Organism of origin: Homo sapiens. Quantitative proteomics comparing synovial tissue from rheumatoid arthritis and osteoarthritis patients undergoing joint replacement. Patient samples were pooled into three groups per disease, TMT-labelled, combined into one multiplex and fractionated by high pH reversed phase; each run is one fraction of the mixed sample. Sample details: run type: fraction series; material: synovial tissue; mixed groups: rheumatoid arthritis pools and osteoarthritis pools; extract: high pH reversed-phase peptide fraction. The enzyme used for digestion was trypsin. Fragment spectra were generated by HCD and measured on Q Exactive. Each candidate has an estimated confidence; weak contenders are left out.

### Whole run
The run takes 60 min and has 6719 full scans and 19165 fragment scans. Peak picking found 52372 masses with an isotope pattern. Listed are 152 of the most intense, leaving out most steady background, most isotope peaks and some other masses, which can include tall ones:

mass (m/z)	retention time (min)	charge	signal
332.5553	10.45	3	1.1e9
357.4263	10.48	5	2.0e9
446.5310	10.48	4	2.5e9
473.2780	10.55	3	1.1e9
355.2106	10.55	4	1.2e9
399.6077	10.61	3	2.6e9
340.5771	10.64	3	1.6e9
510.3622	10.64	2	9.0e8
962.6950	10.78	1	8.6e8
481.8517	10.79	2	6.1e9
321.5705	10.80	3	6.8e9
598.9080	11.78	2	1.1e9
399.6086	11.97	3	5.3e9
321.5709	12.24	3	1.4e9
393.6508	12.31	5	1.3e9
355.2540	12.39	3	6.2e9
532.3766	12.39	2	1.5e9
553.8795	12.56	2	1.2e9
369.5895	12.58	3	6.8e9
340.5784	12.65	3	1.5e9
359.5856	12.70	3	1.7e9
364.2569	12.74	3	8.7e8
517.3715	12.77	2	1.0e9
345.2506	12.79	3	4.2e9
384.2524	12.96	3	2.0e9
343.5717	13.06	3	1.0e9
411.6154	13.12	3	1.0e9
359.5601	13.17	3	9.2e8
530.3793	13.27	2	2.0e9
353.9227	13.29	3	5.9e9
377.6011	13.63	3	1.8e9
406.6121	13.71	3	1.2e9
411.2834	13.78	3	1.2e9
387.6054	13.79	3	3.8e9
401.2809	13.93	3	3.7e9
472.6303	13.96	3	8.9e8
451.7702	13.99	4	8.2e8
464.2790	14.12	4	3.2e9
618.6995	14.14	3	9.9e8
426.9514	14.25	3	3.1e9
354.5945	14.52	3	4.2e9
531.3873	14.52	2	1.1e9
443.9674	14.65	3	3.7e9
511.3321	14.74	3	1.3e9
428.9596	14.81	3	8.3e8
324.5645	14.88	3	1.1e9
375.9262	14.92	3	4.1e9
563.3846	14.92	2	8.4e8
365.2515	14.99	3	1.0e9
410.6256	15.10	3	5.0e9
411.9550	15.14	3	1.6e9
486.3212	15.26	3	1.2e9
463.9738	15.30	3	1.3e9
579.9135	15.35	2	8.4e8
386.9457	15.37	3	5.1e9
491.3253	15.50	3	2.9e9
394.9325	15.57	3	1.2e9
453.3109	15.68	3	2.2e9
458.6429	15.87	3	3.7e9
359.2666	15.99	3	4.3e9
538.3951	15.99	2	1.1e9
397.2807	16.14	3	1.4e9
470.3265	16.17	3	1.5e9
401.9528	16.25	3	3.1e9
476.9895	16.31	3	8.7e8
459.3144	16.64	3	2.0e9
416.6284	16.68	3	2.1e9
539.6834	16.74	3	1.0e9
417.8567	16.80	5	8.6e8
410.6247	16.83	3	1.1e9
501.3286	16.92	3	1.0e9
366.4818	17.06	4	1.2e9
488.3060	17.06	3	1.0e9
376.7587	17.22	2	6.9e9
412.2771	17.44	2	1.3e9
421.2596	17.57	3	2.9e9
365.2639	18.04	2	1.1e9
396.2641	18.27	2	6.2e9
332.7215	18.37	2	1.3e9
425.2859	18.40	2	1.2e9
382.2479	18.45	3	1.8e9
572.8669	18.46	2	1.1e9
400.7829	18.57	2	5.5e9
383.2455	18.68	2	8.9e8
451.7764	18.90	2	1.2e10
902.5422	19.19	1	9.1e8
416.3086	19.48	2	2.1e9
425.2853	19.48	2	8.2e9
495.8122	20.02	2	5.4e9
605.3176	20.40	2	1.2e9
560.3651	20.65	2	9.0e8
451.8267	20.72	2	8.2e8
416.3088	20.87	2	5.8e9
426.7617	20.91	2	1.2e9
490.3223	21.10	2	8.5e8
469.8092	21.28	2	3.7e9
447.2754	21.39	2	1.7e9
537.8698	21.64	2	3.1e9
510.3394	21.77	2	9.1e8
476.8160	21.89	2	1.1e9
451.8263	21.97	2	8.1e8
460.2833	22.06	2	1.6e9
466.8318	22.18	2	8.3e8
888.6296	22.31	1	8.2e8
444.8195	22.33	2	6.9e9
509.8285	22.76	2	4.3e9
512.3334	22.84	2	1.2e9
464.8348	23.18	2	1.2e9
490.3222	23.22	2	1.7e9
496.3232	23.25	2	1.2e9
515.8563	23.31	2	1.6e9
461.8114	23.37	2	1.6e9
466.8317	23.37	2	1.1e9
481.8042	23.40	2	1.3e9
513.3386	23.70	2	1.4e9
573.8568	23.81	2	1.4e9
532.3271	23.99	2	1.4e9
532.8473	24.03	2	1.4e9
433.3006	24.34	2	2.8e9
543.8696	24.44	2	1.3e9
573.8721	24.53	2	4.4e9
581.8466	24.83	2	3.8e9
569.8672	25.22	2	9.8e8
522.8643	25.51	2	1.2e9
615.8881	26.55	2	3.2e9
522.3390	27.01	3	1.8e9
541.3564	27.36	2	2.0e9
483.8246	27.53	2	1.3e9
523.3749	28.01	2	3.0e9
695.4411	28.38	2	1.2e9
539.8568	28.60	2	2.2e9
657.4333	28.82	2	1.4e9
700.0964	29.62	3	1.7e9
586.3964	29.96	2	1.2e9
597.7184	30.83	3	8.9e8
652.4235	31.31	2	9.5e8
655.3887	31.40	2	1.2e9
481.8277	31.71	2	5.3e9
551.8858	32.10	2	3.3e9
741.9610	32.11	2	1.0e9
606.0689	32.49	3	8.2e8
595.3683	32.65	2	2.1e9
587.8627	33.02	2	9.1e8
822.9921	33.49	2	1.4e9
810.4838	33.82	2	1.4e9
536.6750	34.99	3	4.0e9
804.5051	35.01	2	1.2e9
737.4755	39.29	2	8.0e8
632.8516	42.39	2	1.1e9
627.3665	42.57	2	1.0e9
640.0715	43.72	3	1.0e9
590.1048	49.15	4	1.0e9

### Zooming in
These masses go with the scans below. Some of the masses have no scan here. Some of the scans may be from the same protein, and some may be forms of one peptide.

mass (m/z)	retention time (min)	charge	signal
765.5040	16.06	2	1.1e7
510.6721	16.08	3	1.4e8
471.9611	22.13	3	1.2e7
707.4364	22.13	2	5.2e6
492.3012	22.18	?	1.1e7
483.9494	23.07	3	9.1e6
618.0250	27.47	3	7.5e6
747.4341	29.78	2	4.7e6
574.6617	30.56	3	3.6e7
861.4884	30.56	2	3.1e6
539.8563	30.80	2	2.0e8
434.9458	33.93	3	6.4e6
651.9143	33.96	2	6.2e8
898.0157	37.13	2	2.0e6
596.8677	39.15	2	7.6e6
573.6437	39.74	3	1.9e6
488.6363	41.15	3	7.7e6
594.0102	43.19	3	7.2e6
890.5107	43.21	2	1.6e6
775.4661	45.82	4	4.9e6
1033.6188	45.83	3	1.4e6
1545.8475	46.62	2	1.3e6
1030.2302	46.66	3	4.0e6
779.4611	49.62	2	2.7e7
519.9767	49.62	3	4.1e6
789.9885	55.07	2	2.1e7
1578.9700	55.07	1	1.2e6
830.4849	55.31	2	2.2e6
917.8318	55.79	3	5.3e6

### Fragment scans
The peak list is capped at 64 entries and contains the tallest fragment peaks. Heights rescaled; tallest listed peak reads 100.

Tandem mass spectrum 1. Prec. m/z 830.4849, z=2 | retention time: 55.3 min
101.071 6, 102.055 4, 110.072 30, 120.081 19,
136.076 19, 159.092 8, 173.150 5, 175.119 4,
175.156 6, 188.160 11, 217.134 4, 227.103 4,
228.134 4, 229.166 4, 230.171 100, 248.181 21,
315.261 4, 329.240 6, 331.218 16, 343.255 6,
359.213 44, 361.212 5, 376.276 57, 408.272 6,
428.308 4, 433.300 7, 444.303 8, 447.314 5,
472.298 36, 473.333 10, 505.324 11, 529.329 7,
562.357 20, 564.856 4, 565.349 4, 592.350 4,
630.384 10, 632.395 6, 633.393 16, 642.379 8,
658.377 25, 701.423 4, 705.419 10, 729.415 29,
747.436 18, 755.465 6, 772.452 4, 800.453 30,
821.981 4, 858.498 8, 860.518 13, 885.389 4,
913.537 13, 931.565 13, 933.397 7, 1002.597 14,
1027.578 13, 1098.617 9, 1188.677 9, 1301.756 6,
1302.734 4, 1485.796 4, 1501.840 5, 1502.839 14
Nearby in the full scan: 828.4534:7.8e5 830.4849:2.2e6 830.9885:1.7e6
Peptide candidates:
1. (tmt)-ELWAALNAWK(tmt): 0.99
Protein: Grancalcin (GCA, P28676)
Fragment ions:
376.276 → y1
562.357 → y2
633.393 → y3
747.436 → y4
860.518 → y5
931.565 → y6
1002.597 → y7
1188.677 → y8
1301.756 → y9
359.213 → b1
472.298 → b2
658.377 → b3
729.415 → b4
800.453 → b5
913.537 → b6
1027.578 → b7
1098.617 → b8
331.218 → a1
444.303 → a2
630.384 → a3
701.423 → a4
772.452 → a5
821.981 → precursor-NH3²⁺
228.134 → int(LN)
102.055 → imm. E
159.092 → imm. W
230.171 → whole tag

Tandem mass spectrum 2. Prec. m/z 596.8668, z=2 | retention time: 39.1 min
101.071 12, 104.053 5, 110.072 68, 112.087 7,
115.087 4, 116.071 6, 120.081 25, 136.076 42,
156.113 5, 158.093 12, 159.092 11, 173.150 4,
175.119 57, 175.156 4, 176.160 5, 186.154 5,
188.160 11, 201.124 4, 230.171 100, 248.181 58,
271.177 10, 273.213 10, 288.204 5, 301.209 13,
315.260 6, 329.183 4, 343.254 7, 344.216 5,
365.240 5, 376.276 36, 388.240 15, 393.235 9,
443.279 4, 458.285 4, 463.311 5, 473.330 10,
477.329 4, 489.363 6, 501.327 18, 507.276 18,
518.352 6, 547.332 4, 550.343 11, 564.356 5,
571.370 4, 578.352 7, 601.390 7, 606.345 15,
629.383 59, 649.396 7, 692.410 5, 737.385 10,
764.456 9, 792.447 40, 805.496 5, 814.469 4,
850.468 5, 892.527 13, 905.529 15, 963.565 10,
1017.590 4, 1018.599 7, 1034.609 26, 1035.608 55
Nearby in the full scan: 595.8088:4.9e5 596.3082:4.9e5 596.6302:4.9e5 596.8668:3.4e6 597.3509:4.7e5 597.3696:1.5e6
Peptide candidates:
1. (tmt)-ASLQYLLR: 0.99
Protein: Rho GTPase-activating protein 45 (ARHGAP45, Q92619)
Fragment ions:
175.119 → y1
288.204 → y2
564.356 → y4
692.410 → y5
805.496 → y6
892.527 → y7
301.209 → b1
388.240 → b2
501.327 → b3
629.383 → b4
792.447 → b5
905.529 → b6
158.093 → y1-NH3
271.177 → y2-NH3
547.332 → y4-NH3
273.213 → a1
473.330 → a3
601.390 → a4
764.456 → a5
329.183 → int(SLQ)
101.071 → imm. Q
112.087 → imm. R-NH3
136.076 → imm. Y
230.171 → whole tag

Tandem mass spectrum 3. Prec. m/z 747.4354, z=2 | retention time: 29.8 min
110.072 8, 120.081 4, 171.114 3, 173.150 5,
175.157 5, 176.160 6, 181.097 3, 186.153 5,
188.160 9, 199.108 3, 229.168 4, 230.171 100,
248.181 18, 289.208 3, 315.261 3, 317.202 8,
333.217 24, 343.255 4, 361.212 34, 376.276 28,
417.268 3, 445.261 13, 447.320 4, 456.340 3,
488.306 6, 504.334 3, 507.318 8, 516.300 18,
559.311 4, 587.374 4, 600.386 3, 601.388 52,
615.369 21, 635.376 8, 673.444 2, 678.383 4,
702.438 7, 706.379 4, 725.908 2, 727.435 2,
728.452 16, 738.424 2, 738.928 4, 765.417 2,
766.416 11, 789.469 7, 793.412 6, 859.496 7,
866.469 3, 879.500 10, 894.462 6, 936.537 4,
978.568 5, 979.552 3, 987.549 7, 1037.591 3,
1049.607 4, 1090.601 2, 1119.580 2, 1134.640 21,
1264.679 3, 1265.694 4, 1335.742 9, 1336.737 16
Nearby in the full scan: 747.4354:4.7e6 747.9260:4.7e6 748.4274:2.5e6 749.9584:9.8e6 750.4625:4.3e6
Peptide candidates:
1. (tmt)-SQAVLMQMK(tmt): 0.99
Protein: Leucine-rich repeat-containing protein 15 (LRRC15, Q8TF66)
Fragment ions:
376.276 → y1
507.318 → y2
635.376 → y3
766.416 → y4
879.500 → y5
978.568 → y6
1049.607 → y7
317.202 → b1
445.261 → b2
516.300 → b3
615.369 → b4
728.452 → b5
859.496 → b6
987.549 → b7
289.208 → a1
417.268 → a2
488.306 → a3
587.374 → a4
738.424 → precursor-H2O²⁺
738.928 → precursor-NH3²⁺
230.171 → whole tag
Another precursor seems to contribute: (tmt)-MPTFSTPGAK(tmt) (2+), giving y3 504.334, b3 559.311, y4 601.388, y5 702.438, b4 706.379, y6 789.469, b5 793.412, b6 894.462, y7 936.537, y8 1037.591, y9 1134.640

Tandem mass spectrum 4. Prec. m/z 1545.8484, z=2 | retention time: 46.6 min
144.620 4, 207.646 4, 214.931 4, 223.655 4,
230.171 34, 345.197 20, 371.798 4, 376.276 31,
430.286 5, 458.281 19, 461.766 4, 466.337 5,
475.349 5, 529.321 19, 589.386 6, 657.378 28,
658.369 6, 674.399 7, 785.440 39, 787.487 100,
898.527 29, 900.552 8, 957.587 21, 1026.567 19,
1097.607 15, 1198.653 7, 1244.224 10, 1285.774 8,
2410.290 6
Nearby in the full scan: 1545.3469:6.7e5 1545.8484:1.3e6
Peptide candidates:
1. (tmt)-DIAQQLQATC(cam)TSLGSSIQGLPTNVK(tmt) with an M+2 precursor: 0.99
Protein: Perilipin-3 (PLIN3, O60664)
Fragment ions:
376.276 → y1
475.349 → y2
589.386 → y3
787.487 → y5
957.587 → y7
1285.774 → y10
345.197 → b1
458.281 → b2
529.321 → b3
657.378 → b4
785.440 → b5
898.527 → b6
1026.567 → b7
1097.607 → b8
1198.653 → b9
430.286 → a2
230.171 → whole tag

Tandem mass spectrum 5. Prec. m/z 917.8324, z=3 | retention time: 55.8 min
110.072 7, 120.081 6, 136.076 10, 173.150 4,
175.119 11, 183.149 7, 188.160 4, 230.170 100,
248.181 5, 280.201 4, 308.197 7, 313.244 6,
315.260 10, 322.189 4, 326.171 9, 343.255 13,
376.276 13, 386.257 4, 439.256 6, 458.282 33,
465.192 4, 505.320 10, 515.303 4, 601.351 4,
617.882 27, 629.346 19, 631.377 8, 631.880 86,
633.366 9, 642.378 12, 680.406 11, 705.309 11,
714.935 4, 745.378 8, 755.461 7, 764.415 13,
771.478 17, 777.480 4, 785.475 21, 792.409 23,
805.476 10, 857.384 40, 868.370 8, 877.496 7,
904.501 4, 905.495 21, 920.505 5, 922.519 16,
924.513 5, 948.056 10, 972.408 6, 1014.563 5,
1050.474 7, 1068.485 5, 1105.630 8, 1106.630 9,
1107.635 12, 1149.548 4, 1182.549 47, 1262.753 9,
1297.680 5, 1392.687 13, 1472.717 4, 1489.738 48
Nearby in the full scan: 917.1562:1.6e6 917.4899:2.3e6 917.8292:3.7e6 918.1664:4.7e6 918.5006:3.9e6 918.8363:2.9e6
Peptide candidates:
1. (tmt)-LDGNYLK(tmt)PPIPLDLMMC(cam)FR: 0.99
Protein: Prolargin (PRELP, P51888)
Fragment ions:
175.119 → y1
322.189 → y2
857.384 → y6
972.408 → y7
1182.549 → y9
1392.687 → y11
1489.738 → y12
745.378 → y12²⁺
343.255 → b1
458.282 → b2
515.303 → b3
629.346 → b4
792.409 → b5
905.495 → b6
1262.753 → b7
631.880 → b7²⁺
680.406 → b8²⁺
785.475 → b10²⁺
948.056 → b13²⁺
465.192 → y3-NH3
1472.717 → y12-NH3
315.260 → a1
601.351 → a4
764.415 → a5
877.496 → a6
308.197 → int(PPI)
326.171 → int(PLD)
439.256 → int(IPLD)
633.366 → int(PPIPLD)
120.081 → imm. F
136.076 → imm. Y
230.170 → whole tag

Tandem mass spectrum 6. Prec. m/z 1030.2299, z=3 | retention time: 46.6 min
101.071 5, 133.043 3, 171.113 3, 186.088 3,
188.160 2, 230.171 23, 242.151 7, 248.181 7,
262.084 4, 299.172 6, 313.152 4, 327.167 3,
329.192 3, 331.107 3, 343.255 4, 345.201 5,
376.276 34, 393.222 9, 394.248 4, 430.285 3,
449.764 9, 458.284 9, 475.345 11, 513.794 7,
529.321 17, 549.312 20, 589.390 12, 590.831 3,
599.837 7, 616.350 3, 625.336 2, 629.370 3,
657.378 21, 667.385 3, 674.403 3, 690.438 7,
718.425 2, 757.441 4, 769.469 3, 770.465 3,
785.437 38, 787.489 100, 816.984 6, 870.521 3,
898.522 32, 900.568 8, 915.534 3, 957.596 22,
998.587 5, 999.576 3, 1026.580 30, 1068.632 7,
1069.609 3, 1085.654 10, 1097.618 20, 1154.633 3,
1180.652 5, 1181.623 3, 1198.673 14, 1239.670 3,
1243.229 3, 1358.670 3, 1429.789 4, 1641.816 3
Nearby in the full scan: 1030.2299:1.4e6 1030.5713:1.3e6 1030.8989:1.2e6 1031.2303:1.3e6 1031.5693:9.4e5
Peptide candidates:
1. (tmt)-DIAQQLQATC(cam)TSLGSSIQGLPTNVK(tmt): 0.99
Protein: Perilipin-3 (PLIN3, O60664)
Fragment ions:
376.276 → y1
475.345 → y2
589.390 → y3
690.438 → y4
787.489 → y5
394.248 → y5²⁺
900.568 → y6
957.596 → y7
1085.654 → y8
345.201 → b1
458.284 → b2
529.321 → b3
657.378 → b4
785.437 → b5
898.522 → b6
1026.580 → b7
1097.618 → b8
1198.673 → b9
770.465 → y5-NH3
1068.632 → y8-NH3
1180.652 → b9-H2O
430.285 → a2
757.441 → a5
870.521 → a6
998.587 → a7
171.113 → int(LG)
186.088 → int(QG)
242.151 → int(QL)
262.084 → int(TC(cam))
299.172 → int(IQG)
313.152 → int(PTN)
101.071 → imm. Q
133.043 → imm. C(cam)
230.171 → whole tag

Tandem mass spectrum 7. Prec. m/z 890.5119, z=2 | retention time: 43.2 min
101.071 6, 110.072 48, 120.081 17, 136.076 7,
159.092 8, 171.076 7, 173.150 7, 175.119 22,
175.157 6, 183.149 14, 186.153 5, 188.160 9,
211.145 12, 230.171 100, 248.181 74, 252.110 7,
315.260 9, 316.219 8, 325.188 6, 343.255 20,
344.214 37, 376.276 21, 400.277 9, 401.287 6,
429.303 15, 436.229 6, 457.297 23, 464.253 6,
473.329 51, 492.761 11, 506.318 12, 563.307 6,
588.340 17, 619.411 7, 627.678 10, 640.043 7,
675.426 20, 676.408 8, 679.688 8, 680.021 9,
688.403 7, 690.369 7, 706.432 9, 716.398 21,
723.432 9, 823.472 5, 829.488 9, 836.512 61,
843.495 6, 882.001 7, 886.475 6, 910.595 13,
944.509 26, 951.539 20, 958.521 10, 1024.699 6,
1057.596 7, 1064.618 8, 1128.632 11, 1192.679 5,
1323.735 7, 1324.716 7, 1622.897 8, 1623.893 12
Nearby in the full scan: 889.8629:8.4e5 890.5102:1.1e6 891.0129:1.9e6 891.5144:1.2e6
Peptide candidates:
1. (tmt)-NLMQLN(deam)LAHNILR: 0.99
Protein: Prolargin (PRELP, P51888)
Fragment ions:
175.119 → y1
401.287 → y3
723.432 → y6
836.512 → y7
951.539 → y8
1064.618 → y9
1192.679 → y10
1323.735 → y11
344.214 → b1
457.297 → b2
588.340 → b3
716.398 → b4
829.488 → b5
944.509 → b6
1057.596 → b7
1128.632 → b8
690.369 → b10²⁺
316.219 → a1
429.303 → a2
688.403 → a4
882.001 → precursor-NH3²⁺
436.229 → int(LAHN)
101.071 → imm. Q
110.072 → imm. H
230.171 → whole tag

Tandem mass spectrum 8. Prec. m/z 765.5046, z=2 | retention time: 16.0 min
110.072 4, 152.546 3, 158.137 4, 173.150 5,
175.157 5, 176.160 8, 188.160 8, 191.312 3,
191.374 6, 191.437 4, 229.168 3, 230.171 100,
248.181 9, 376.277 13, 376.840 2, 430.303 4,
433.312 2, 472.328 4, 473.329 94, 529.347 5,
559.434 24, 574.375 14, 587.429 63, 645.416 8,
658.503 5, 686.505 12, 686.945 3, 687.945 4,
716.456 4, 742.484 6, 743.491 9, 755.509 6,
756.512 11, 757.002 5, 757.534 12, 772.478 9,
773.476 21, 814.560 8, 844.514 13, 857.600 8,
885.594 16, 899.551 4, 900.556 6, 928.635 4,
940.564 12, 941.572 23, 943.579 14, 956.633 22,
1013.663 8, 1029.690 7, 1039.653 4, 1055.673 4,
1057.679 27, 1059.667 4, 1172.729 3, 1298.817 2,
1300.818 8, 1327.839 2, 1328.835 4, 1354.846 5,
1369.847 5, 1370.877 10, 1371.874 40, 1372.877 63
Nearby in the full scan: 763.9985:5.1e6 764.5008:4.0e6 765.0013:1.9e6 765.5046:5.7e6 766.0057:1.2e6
Peptide candidates:
1. (tmt)-K(tmt)VAGAATPK(tmt): 0.99
Protein: Histone H1.3 (H1-3, P16402)
Fragment ions:
376.277 → y1
473.329 → y2
574.375 → y3
645.416 → y4
716.456 → y5
773.476 → y6
844.514 → y7
943.579 → y8
587.429 → b1
686.505 → b2
757.534 → b3
814.560 → b4
885.594 → b5
956.633 → b6
1057.679 → b7
529.347 → b7²⁺
559.434 → a1
658.503 → a2
857.600 → a5
928.635 → a6
1029.690 → a7
230.171 → whole tag

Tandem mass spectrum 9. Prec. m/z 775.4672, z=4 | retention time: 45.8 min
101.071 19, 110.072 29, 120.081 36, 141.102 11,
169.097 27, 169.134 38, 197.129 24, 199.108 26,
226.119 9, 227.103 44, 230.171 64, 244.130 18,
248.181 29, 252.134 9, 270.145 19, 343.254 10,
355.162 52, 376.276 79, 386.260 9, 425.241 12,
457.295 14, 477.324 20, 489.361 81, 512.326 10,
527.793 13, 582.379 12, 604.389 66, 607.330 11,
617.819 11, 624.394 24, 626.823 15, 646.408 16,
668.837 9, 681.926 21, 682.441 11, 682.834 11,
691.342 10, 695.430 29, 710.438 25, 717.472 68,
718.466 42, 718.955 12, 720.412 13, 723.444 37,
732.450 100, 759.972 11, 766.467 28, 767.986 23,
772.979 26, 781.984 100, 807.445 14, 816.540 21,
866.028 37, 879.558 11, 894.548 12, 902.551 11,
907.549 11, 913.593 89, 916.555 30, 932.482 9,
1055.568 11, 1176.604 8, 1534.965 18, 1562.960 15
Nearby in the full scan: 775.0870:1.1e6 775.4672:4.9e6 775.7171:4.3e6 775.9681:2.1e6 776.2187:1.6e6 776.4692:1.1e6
Peptide candidates:
1. (tmt)-GVAGALRPLVQATVPATPEQPVLDLK(tmt): 0.99
Protein: Cytochrome b-c1 complex subunit Rieske, mitochondrial (UQCRFS1, P47985) (or a close relative)
Fragment ions:
376.276 → y1
489.361 → y2
604.389 → y3
717.472 → y4
816.540 → y5
913.593 → y6
386.260 → b2
457.295 → b3
582.379 → b10²⁺
646.408 → b11²⁺
681.926 → b12²⁺
732.450 → b13²⁺
1562.960 → b14
781.984 → b14²⁺
866.028 → b16²⁺
916.555 → b17²⁺
512.326 → y7-H2O²⁺
723.444 → b13-H2O²⁺
772.979 → b14-H2O²⁺
907.549 → b17-H2O²⁺
1534.965 → a14
141.102 → int(PA-CO)
169.097 → int(PA)
169.134 → int(VP-CO)
197.129 → int(VP)
199.108 → int(TP)
226.119 → int(QP)
227.103 → int(PE)
252.134 → int(PAT-H2O)
270.145 → int(PAT)
355.162 → int(PEQ)
425.241 → int(PVLD)
101.071 → imm. Q
230.171 → whole tag

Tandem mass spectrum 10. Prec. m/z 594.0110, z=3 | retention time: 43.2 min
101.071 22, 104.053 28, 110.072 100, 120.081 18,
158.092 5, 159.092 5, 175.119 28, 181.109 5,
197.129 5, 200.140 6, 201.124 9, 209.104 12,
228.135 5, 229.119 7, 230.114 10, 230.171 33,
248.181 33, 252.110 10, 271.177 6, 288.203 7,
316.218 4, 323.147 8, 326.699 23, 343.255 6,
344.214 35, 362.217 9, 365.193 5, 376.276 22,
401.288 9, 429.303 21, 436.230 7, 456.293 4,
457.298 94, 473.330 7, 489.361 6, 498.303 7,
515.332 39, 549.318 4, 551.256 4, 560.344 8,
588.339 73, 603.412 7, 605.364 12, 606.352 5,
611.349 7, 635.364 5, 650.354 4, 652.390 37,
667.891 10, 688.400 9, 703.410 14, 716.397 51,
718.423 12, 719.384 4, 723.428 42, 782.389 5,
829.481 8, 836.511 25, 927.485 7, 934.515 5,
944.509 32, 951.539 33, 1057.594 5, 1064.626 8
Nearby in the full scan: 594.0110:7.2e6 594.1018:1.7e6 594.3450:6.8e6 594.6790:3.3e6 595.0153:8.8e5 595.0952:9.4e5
Same neutral mass as scan 7, in a different charge state and at about the same time. Shared peaks include that scan's b6, b7, y1, y3, y6, y7, y8 and y9.
Peptide candidates:
1. (tmt)-NLMQLN(deam)LAHNILR: 0.99
Protein: Prolargin (PRELP, P51888)
Fragment ions:
175.119 → y1
288.203 → y2
401.288 → y3
515.332 → y4
652.390 → y5
326.699 → y5²⁺
723.428 → y6
362.217 → y6²⁺
836.511 → y7
951.539 → y8
1064.626 → y9
344.214 → b1
457.298 → b2
588.339 → b3
716.397 → b4
829.481 → b5
944.509 → b6
1057.594 → b7
158.092 → y1-NH3
271.177 → y2-NH3
498.303 → y4-NH3
635.364 → y5-NH3
934.515 → y8-NH3
927.485 → b6-NH3
316.218 → a1
429.303 → a2
560.344 → a3
688.400 → a4
181.109 → int(AH-CO)
200.140 → int(NI-CO)
201.124 → int(LN(deam)-CO)
209.104 → int(AH)
228.135 → int(NI)
229.119 → int(LN(deam))
252.110 → int(HN)
323.147 → int(AHN)
365.193 → int(HNI)
436.230 → int(LAHN)
101.071 → imm. Q
104.053 → imm. M
110.072 → imm. H
230.171 → whole tag

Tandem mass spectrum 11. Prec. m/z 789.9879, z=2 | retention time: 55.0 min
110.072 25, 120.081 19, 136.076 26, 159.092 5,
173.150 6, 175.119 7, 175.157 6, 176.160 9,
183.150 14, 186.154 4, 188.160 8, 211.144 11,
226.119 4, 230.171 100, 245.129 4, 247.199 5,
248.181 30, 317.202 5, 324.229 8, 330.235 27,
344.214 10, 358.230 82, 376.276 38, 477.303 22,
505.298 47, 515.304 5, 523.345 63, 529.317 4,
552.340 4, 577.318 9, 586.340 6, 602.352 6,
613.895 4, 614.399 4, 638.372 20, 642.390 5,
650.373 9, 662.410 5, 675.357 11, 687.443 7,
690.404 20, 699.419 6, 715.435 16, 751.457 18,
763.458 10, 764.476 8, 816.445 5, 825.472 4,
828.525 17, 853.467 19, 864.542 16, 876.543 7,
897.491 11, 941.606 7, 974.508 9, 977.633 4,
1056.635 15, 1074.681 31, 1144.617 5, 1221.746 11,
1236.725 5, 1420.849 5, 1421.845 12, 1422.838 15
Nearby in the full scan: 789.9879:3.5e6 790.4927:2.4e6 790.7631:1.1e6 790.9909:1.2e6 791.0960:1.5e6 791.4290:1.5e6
Peptide candidates:
1. (tmt)-QFPILLDFK(tmt): 0.99
Protein: Heparin cofactor 2 (SERPIND1, P05546)
Fragment ions:
376.276 → y1
523.345 → y2
638.372 → y3
751.457 → y4
864.542 → y5
977.633 → y6
1074.681 → y7
1221.746 → y8
358.230 → b1
505.298 → b2
602.352 → b3
715.435 → b4
828.525 → b5
941.606 → b6
1056.635 → b7
330.235 → a1
477.303 → a2
687.443 → a4
183.150 → int(PI-CO)
211.144 → int(PI)
245.129 → int(FP)
324.229 → int(PIL)
552.340 → int(PILLD)
120.081 → imm. F
230.171 → whole tag

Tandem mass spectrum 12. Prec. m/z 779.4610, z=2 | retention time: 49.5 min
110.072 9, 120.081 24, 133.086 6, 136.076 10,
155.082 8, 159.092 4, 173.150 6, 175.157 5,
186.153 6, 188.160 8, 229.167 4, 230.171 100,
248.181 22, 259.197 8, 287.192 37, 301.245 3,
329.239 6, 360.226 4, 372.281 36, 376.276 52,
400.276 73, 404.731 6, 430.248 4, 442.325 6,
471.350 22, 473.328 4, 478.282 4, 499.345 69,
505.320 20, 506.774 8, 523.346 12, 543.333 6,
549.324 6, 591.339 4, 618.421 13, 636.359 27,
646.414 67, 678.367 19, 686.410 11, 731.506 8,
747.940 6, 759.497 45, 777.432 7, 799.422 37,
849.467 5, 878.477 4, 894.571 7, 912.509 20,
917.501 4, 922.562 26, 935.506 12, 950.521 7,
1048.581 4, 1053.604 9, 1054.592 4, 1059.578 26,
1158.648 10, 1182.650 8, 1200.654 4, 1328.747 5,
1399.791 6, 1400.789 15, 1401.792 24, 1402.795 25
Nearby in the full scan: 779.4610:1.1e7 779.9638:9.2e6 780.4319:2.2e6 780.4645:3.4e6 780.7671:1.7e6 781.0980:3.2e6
Peptide candidates:
1. (tmt)-GLVFLYMEK(tmt): 0.99
Protein: Prolargin (PRELP, P51888)
Fragment ions:
376.276 → y1
505.320 → y2
636.359 → y3
799.422 → y4
912.509 → y5
1059.578 → y6
1158.648 → y7
287.192 → b1
400.276 → b2
499.345 → b3
646.414 → b4
759.497 → b5
922.562 → b6
1053.604 → b7
1182.650 → b8
259.197 → a1
372.281 → a2
471.350 → a3
618.421 → a4
731.506 → a5
894.571 → a6
360.226 → int(LVF)
120.081 → imm. F
136.076 → imm. Y
230.171 → whole tag

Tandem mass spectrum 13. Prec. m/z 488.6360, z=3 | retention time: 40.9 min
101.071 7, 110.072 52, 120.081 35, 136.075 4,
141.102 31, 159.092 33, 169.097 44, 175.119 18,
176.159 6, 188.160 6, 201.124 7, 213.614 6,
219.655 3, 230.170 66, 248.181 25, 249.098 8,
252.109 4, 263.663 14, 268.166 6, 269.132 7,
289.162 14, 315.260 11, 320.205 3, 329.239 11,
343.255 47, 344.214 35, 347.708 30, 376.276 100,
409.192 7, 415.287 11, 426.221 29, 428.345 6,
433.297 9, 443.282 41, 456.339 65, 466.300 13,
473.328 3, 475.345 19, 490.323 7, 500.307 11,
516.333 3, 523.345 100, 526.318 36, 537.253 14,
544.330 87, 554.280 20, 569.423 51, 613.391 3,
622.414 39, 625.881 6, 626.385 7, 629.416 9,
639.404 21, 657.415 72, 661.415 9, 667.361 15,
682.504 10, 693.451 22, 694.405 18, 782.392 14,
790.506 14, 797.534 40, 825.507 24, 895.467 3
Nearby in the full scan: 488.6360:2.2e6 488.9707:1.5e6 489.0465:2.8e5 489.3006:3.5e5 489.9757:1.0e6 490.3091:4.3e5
Peptide candidates:
1. (tmt)-LLLLDLQHNR: 0.99
Protein: Prolargin (PRELP, P51888)
Fragment ions:
175.119 → y1
289.162 → y2
426.221 → y3
213.614 → y3²⁺
554.280 → y4
667.361 → y5
782.392 → y6
895.467 → y7
343.255 → b1
456.339 → b2
569.423 → b3
682.504 → b4
797.534 → b5
409.192 → y3-NH3
537.253 → y4-NH3
269.132 → y4-NH3²⁺
315.260 → a1
428.345 → a2
101.071 → imm. Q
110.072 → imm. H
230.170 → whole tag

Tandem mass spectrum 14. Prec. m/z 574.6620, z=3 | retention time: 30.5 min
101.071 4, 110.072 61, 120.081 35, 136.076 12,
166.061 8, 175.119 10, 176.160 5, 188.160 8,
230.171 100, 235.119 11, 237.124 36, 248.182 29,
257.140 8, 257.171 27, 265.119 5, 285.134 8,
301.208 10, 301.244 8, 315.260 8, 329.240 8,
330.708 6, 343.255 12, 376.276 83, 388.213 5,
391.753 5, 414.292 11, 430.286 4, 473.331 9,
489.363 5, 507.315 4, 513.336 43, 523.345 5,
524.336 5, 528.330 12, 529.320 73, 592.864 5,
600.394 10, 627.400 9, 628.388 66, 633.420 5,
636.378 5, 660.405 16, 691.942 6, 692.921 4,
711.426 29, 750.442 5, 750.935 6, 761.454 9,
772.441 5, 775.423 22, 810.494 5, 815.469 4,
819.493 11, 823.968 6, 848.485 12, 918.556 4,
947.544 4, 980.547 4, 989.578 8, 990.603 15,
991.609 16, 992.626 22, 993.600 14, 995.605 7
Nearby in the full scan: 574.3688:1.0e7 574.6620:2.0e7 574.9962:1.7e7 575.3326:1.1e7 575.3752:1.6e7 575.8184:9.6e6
Peptide candidates:
1. (tmt)-ALDVM(ox)VSTFHK(tmt): 0.99
Protein: Protein S100-A4 (S100A4, P26447)
Fragment ions:
376.276 → y1
513.336 → y2
257.171 → y2²⁺
660.405 → y3
330.708 → y3²⁺
761.454 → y4
848.485 → y5
947.544 → y6
301.208 → b1
414.292 → b2
529.320 → b3
628.388 → b4
775.423 → b5
711.426 → b5-CH4SO
810.494 → b6-CH4SO
600.394 → a4
257.140 → int(FH-CO)
285.134 → int(FH)
110.072 → imm. H
120.081 → imm. F
230.171 → whole tag

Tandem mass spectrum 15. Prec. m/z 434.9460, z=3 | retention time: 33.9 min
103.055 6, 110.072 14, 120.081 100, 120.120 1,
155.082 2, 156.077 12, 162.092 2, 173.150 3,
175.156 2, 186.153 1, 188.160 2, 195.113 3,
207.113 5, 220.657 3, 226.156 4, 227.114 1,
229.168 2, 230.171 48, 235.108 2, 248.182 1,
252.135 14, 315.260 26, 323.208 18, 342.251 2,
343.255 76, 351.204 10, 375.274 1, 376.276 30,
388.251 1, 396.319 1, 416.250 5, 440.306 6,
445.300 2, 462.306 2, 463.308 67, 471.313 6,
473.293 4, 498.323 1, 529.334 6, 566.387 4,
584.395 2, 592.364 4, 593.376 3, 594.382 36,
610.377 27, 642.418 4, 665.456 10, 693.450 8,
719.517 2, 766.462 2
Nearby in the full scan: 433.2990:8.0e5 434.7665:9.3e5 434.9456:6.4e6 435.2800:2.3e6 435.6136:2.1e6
Peptide candidates:
1. (tmt)-IPPGVFSK(tmt): 0.99
Protein: Prolargin (PRELP, P51888)
Fragment ions:
376.276 → y1
463.308 → y2
610.377 → y3
766.462 → y5
343.255 → b1
440.306 → b2
594.382 → b4
693.450 → b5
445.300 → y2-H2O
592.364 → y3-H2O
315.260 → a1
566.387 → a4
665.456 → a5
155.082 → int(PG)
195.113 → int(PP)
207.113 → int(FS-CO)
235.108 → int(FS)
252.135 → int(PPG)
351.204 → int(PPGV)
120.081 → imm. F
230.171 → whole tag

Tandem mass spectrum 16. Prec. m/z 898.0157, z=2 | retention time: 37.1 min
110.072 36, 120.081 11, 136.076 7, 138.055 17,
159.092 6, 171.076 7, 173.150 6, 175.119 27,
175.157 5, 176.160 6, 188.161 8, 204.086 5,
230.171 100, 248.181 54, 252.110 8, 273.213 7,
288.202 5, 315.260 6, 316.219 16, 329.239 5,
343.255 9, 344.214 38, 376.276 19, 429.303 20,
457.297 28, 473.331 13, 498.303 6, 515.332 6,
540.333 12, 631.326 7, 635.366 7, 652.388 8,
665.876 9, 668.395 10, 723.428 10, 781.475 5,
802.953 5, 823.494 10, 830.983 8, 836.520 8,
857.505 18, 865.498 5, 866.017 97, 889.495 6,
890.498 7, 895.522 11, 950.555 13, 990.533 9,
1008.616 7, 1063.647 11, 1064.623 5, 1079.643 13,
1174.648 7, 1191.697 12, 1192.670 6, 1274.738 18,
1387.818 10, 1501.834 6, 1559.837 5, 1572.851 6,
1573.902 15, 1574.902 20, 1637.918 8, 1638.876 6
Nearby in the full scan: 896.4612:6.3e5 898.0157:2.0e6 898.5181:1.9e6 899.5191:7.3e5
Compared with scan 10, the neutral mass is about 15.01 Da heavier. Recurring here: that scan's b1, b2, y1, y2, y4, y5, y6 and y7.
Peptide candidates:
1. (tmt)-NLM(ox)QLNLAHNILR: 0.99
Protein: Prolargin (PRELP, P51888)
Fragment ions:
175.119 → y1
288.202 → y2
515.332 → y4
652.388 → y5
723.428 → y6
836.520 → y7
950.555 → y8
1063.647 → y9
1191.697 → y10
344.214 → b1
457.297 → b2
498.303 → y4-NH3
635.366 → y5-NH3
1274.738 → y11-CH4SO
1387.818 → y12-CH4SO
540.333 → b3-CH4SO
668.395 → b4-CH4SO
781.475 → b5-CH4SO
895.522 → b6-CH4SO
1079.643 → b8-CH4SO
316.219 → a1
429.303 → a2
866.017 → precursor-CH4SO²⁺
889.495 → precursor-NH3²⁺
110.072 → imm. H
230.171 → whole tag

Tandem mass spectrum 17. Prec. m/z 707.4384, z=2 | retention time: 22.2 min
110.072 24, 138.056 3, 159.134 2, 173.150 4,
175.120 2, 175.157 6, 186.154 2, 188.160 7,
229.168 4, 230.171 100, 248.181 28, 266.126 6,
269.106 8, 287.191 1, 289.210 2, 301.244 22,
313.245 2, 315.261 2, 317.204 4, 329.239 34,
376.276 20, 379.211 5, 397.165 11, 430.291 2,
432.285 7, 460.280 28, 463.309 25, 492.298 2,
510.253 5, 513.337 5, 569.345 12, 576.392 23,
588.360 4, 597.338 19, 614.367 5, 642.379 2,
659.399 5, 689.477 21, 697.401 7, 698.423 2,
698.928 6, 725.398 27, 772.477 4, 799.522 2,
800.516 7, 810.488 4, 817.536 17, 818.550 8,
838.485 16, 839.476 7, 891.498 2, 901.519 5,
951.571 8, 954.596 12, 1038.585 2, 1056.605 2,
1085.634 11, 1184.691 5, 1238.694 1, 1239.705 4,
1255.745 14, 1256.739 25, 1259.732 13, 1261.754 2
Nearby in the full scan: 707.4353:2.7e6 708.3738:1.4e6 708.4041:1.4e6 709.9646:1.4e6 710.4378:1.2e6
Peptide candidates:
1. (tmt)-VMHQIISK(tmt): 0.99
Protein: Rho GTPase-activating protein 45 (ARHGAP45, Q92619)
Fragment ions:
376.276 → y1
463.309 → y2
576.392 → y3
689.477 → y4
817.536 → y5
954.596 → y6
1085.634 → y7
329.239 → b1
460.280 → b2
597.338 → b3
725.398 → b4
838.485 → b5
951.571 → b6
799.522 → y5-H2O
800.516 → y5-NH3
301.244 → a1
432.285 → a2
569.345 → a3
697.401 → a4
810.488 → a5
698.928 → precursor-NH3²⁺
266.126 → int(HQ)
269.106 → int(MH)
379.211 → int(HQI)
397.165 → int(MHQ)
510.253 → int(MHQI)
110.072 → imm. H
230.171 → whole tag

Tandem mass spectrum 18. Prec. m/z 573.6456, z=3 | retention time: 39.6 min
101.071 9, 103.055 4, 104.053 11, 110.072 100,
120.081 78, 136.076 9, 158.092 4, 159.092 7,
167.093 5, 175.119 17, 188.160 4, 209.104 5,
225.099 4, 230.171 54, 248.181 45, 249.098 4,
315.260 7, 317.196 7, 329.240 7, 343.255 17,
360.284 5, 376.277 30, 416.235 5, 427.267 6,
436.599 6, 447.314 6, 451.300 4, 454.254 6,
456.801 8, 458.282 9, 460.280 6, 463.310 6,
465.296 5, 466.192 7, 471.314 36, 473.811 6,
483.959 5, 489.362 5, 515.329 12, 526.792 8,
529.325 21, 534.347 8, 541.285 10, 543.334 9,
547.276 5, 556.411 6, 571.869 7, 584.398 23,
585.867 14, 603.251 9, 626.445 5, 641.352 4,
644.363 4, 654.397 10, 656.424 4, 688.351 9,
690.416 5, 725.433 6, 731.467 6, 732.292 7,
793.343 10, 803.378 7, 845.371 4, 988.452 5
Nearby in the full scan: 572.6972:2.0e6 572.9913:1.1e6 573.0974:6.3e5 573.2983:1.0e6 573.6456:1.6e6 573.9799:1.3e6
Peptide candidates:
1. (tmt)-LQLFGQDFSHAAR: 0.99
Protein: Rho GTPase-activating protein 45 (ARHGAP45, Q92619)
Fragment ions:
175.119 → y1
317.196 → y3
454.254 → y4
541.285 → y5
688.351 → y6
803.378 → y7
343.255 → b1
471.314 → b2
584.398 → b3
731.467 → b4
158.092 → y1-NH3
315.260 → a1
209.104 → int(HA)
225.099 → int(SH)
101.071 → imm. Q
110.072 → imm. H
120.081 → imm. F
230.171 → whole tag

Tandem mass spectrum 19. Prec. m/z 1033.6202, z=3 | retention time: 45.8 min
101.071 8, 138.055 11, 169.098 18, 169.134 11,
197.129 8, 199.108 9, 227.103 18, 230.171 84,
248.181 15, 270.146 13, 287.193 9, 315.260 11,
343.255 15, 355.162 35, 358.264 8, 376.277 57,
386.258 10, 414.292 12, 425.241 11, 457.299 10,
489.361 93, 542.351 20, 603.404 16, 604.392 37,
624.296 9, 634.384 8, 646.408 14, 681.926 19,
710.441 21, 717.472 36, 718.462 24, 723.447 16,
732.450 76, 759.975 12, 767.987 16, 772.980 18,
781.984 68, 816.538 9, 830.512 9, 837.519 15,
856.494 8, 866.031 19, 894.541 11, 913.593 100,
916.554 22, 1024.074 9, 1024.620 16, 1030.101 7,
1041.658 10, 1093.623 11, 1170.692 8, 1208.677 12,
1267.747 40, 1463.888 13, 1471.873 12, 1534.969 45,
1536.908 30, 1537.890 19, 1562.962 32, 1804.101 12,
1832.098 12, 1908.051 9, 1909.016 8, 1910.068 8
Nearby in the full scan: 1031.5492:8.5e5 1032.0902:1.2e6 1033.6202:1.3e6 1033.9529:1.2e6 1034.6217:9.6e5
The same neutral mass as scan 9, in a different charge state and at about the same time. The peaks in common include scan 9's b16²⁺, b17²⁺, y1, y2, y3, y4, y5 and y6.
Peptide candidates:
1. (tmt)-GVAGALRPLVQATVPATPEQPVLDLK(tmt): 0.98
Protein: Cytochrome b-c1 complex subunit Rieske, mitochondrial (UQCRFS1, P47985) (or a close relative)
Fragment ions:
376.277 → y1
489.361 → y2
604.392 → y3
717.472 → y4
816.538 → y5
913.593 → y6
1041.658 → y7
1170.692 → y8
1267.747 → y9
634.384 → y9²⁺
287.193 → b1
386.258 → b2
457.299 → b3
646.408 → b11²⁺
681.926 → b12²⁺
1463.888 → b13
732.450 → b13²⁺
1562.962 → b14
781.984 → b14²⁺
830.512 → b15²⁺
866.031 → b16²⁺
1832.098 → b17
916.554 → b17²⁺
1093.623 → b20²⁺
1024.620 → y7-NH3
837.519 → b7-NH3
723.447 → b13-H2O²⁺
772.980 → b14-H2O²⁺
358.264 → a2
1534.969 → a14
1804.101 → a17
169.098 → int(PA)
169.134 → int(VP-CO)
197.129 → int(VP)
199.108 → int(TP)
227.103 → int(PE)
270.146 → int(PAT)
355.162 → int(PEQ)
425.241 → int(PVLD)
624.296 → int(PATPEQ)
101.071 → imm. Q
230.171 → whole tag

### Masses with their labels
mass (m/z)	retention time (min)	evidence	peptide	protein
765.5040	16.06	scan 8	(tmt)-K(tmt)VAGAATPK(tmt)	H1-3
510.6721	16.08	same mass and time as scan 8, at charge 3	(tmt)-K(tmt)VAGAATPK(tmt)	H1-3
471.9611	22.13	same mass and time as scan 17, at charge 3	(tmt)-VMHQIISK(tmt)	ARHGAP45
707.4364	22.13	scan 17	(tmt)-VMHQIISK(tmt)	ARHGAP45
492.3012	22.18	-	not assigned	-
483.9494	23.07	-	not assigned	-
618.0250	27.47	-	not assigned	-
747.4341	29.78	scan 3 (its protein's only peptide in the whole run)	(tmt)-SQAVLMQMK(tmt)	LRRC15 (rests on one peptide)
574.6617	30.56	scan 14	(tmt)-ALDVM(ox)VSTFHK(tmt)	S100A4
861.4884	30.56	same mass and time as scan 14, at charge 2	(tmt)-ALDVM(ox)VSTFHK(tmt)	S100A4
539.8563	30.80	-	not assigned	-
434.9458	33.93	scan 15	(tmt)-IPPGVFSK(tmt)	PRELP
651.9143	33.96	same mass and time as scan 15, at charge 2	(tmt)-IPPGVFSK(tmt)	PRELP
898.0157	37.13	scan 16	(tmt)-NLM(ox)QLNLAHNILR	PRELP
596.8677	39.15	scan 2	(tmt)-ASLQYLLR	ARHGAP45
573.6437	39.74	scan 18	(tmt)-LQLFGQDFSHAAR	ARHGAP45
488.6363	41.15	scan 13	(tmt)-LLLLDLQHNR	PRELP
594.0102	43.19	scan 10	(tmt)-NLMQLN(deam)LAHNILR	PRELP
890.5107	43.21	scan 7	(tmt)-NLMQLN(deam)LAHNILR	PRELP
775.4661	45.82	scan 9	(tmt)-GVAGALRPLVQATVPATPEQPVLDLK(tmt)	UQCRFS1 (or a close relative)
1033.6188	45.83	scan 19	(tmt)-GVAGALRPLVQATVPATPEQPVLDLK(tmt)	UQCRFS1 (or a close relative)
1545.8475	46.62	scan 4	(tmt)-DIAQQLQATC(cam)TSLGSSIQGLPTNVK(tmt) with an M+2 precursor	PLIN3
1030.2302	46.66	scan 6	(tmt)-DIAQQLQATC(cam)TSLGSSIQGLPTNVK(tmt)	PLIN3
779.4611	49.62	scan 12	(tmt)-GLVFLYMEK(tmt)	PRELP
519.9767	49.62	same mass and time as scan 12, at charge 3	(tmt)-GLVFLYMEK(tmt)	PRELP
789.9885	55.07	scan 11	(tmt)-QFPILLDFK(tmt)	SERPIND1
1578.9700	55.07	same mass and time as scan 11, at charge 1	(tmt)-QFPILLDFK(tmt)	SERPIND1
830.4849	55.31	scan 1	(tmt)-ELWAALNAWK(tmt)	GCA
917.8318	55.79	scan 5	(tmt)-LDGNYLK(tmt)PPIPLDLMMC(cam)FR	PRELP

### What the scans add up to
- Scans 2, 17 and 18: 3 peptides of Rho GTPase-activating protein 45 (ARHGAP45, Q92619). These scans cover residues 160-167, 756-768 and 904-911 of its 1136 residues.
- Scans 5, 7, 10, 12, 13, 15 and 16: 5 peptides of Prolargin (PRELP, P51888). These scans cover residues 151-159, 186-193, 197-206, 222-234 and 357-375 of its 382 residues.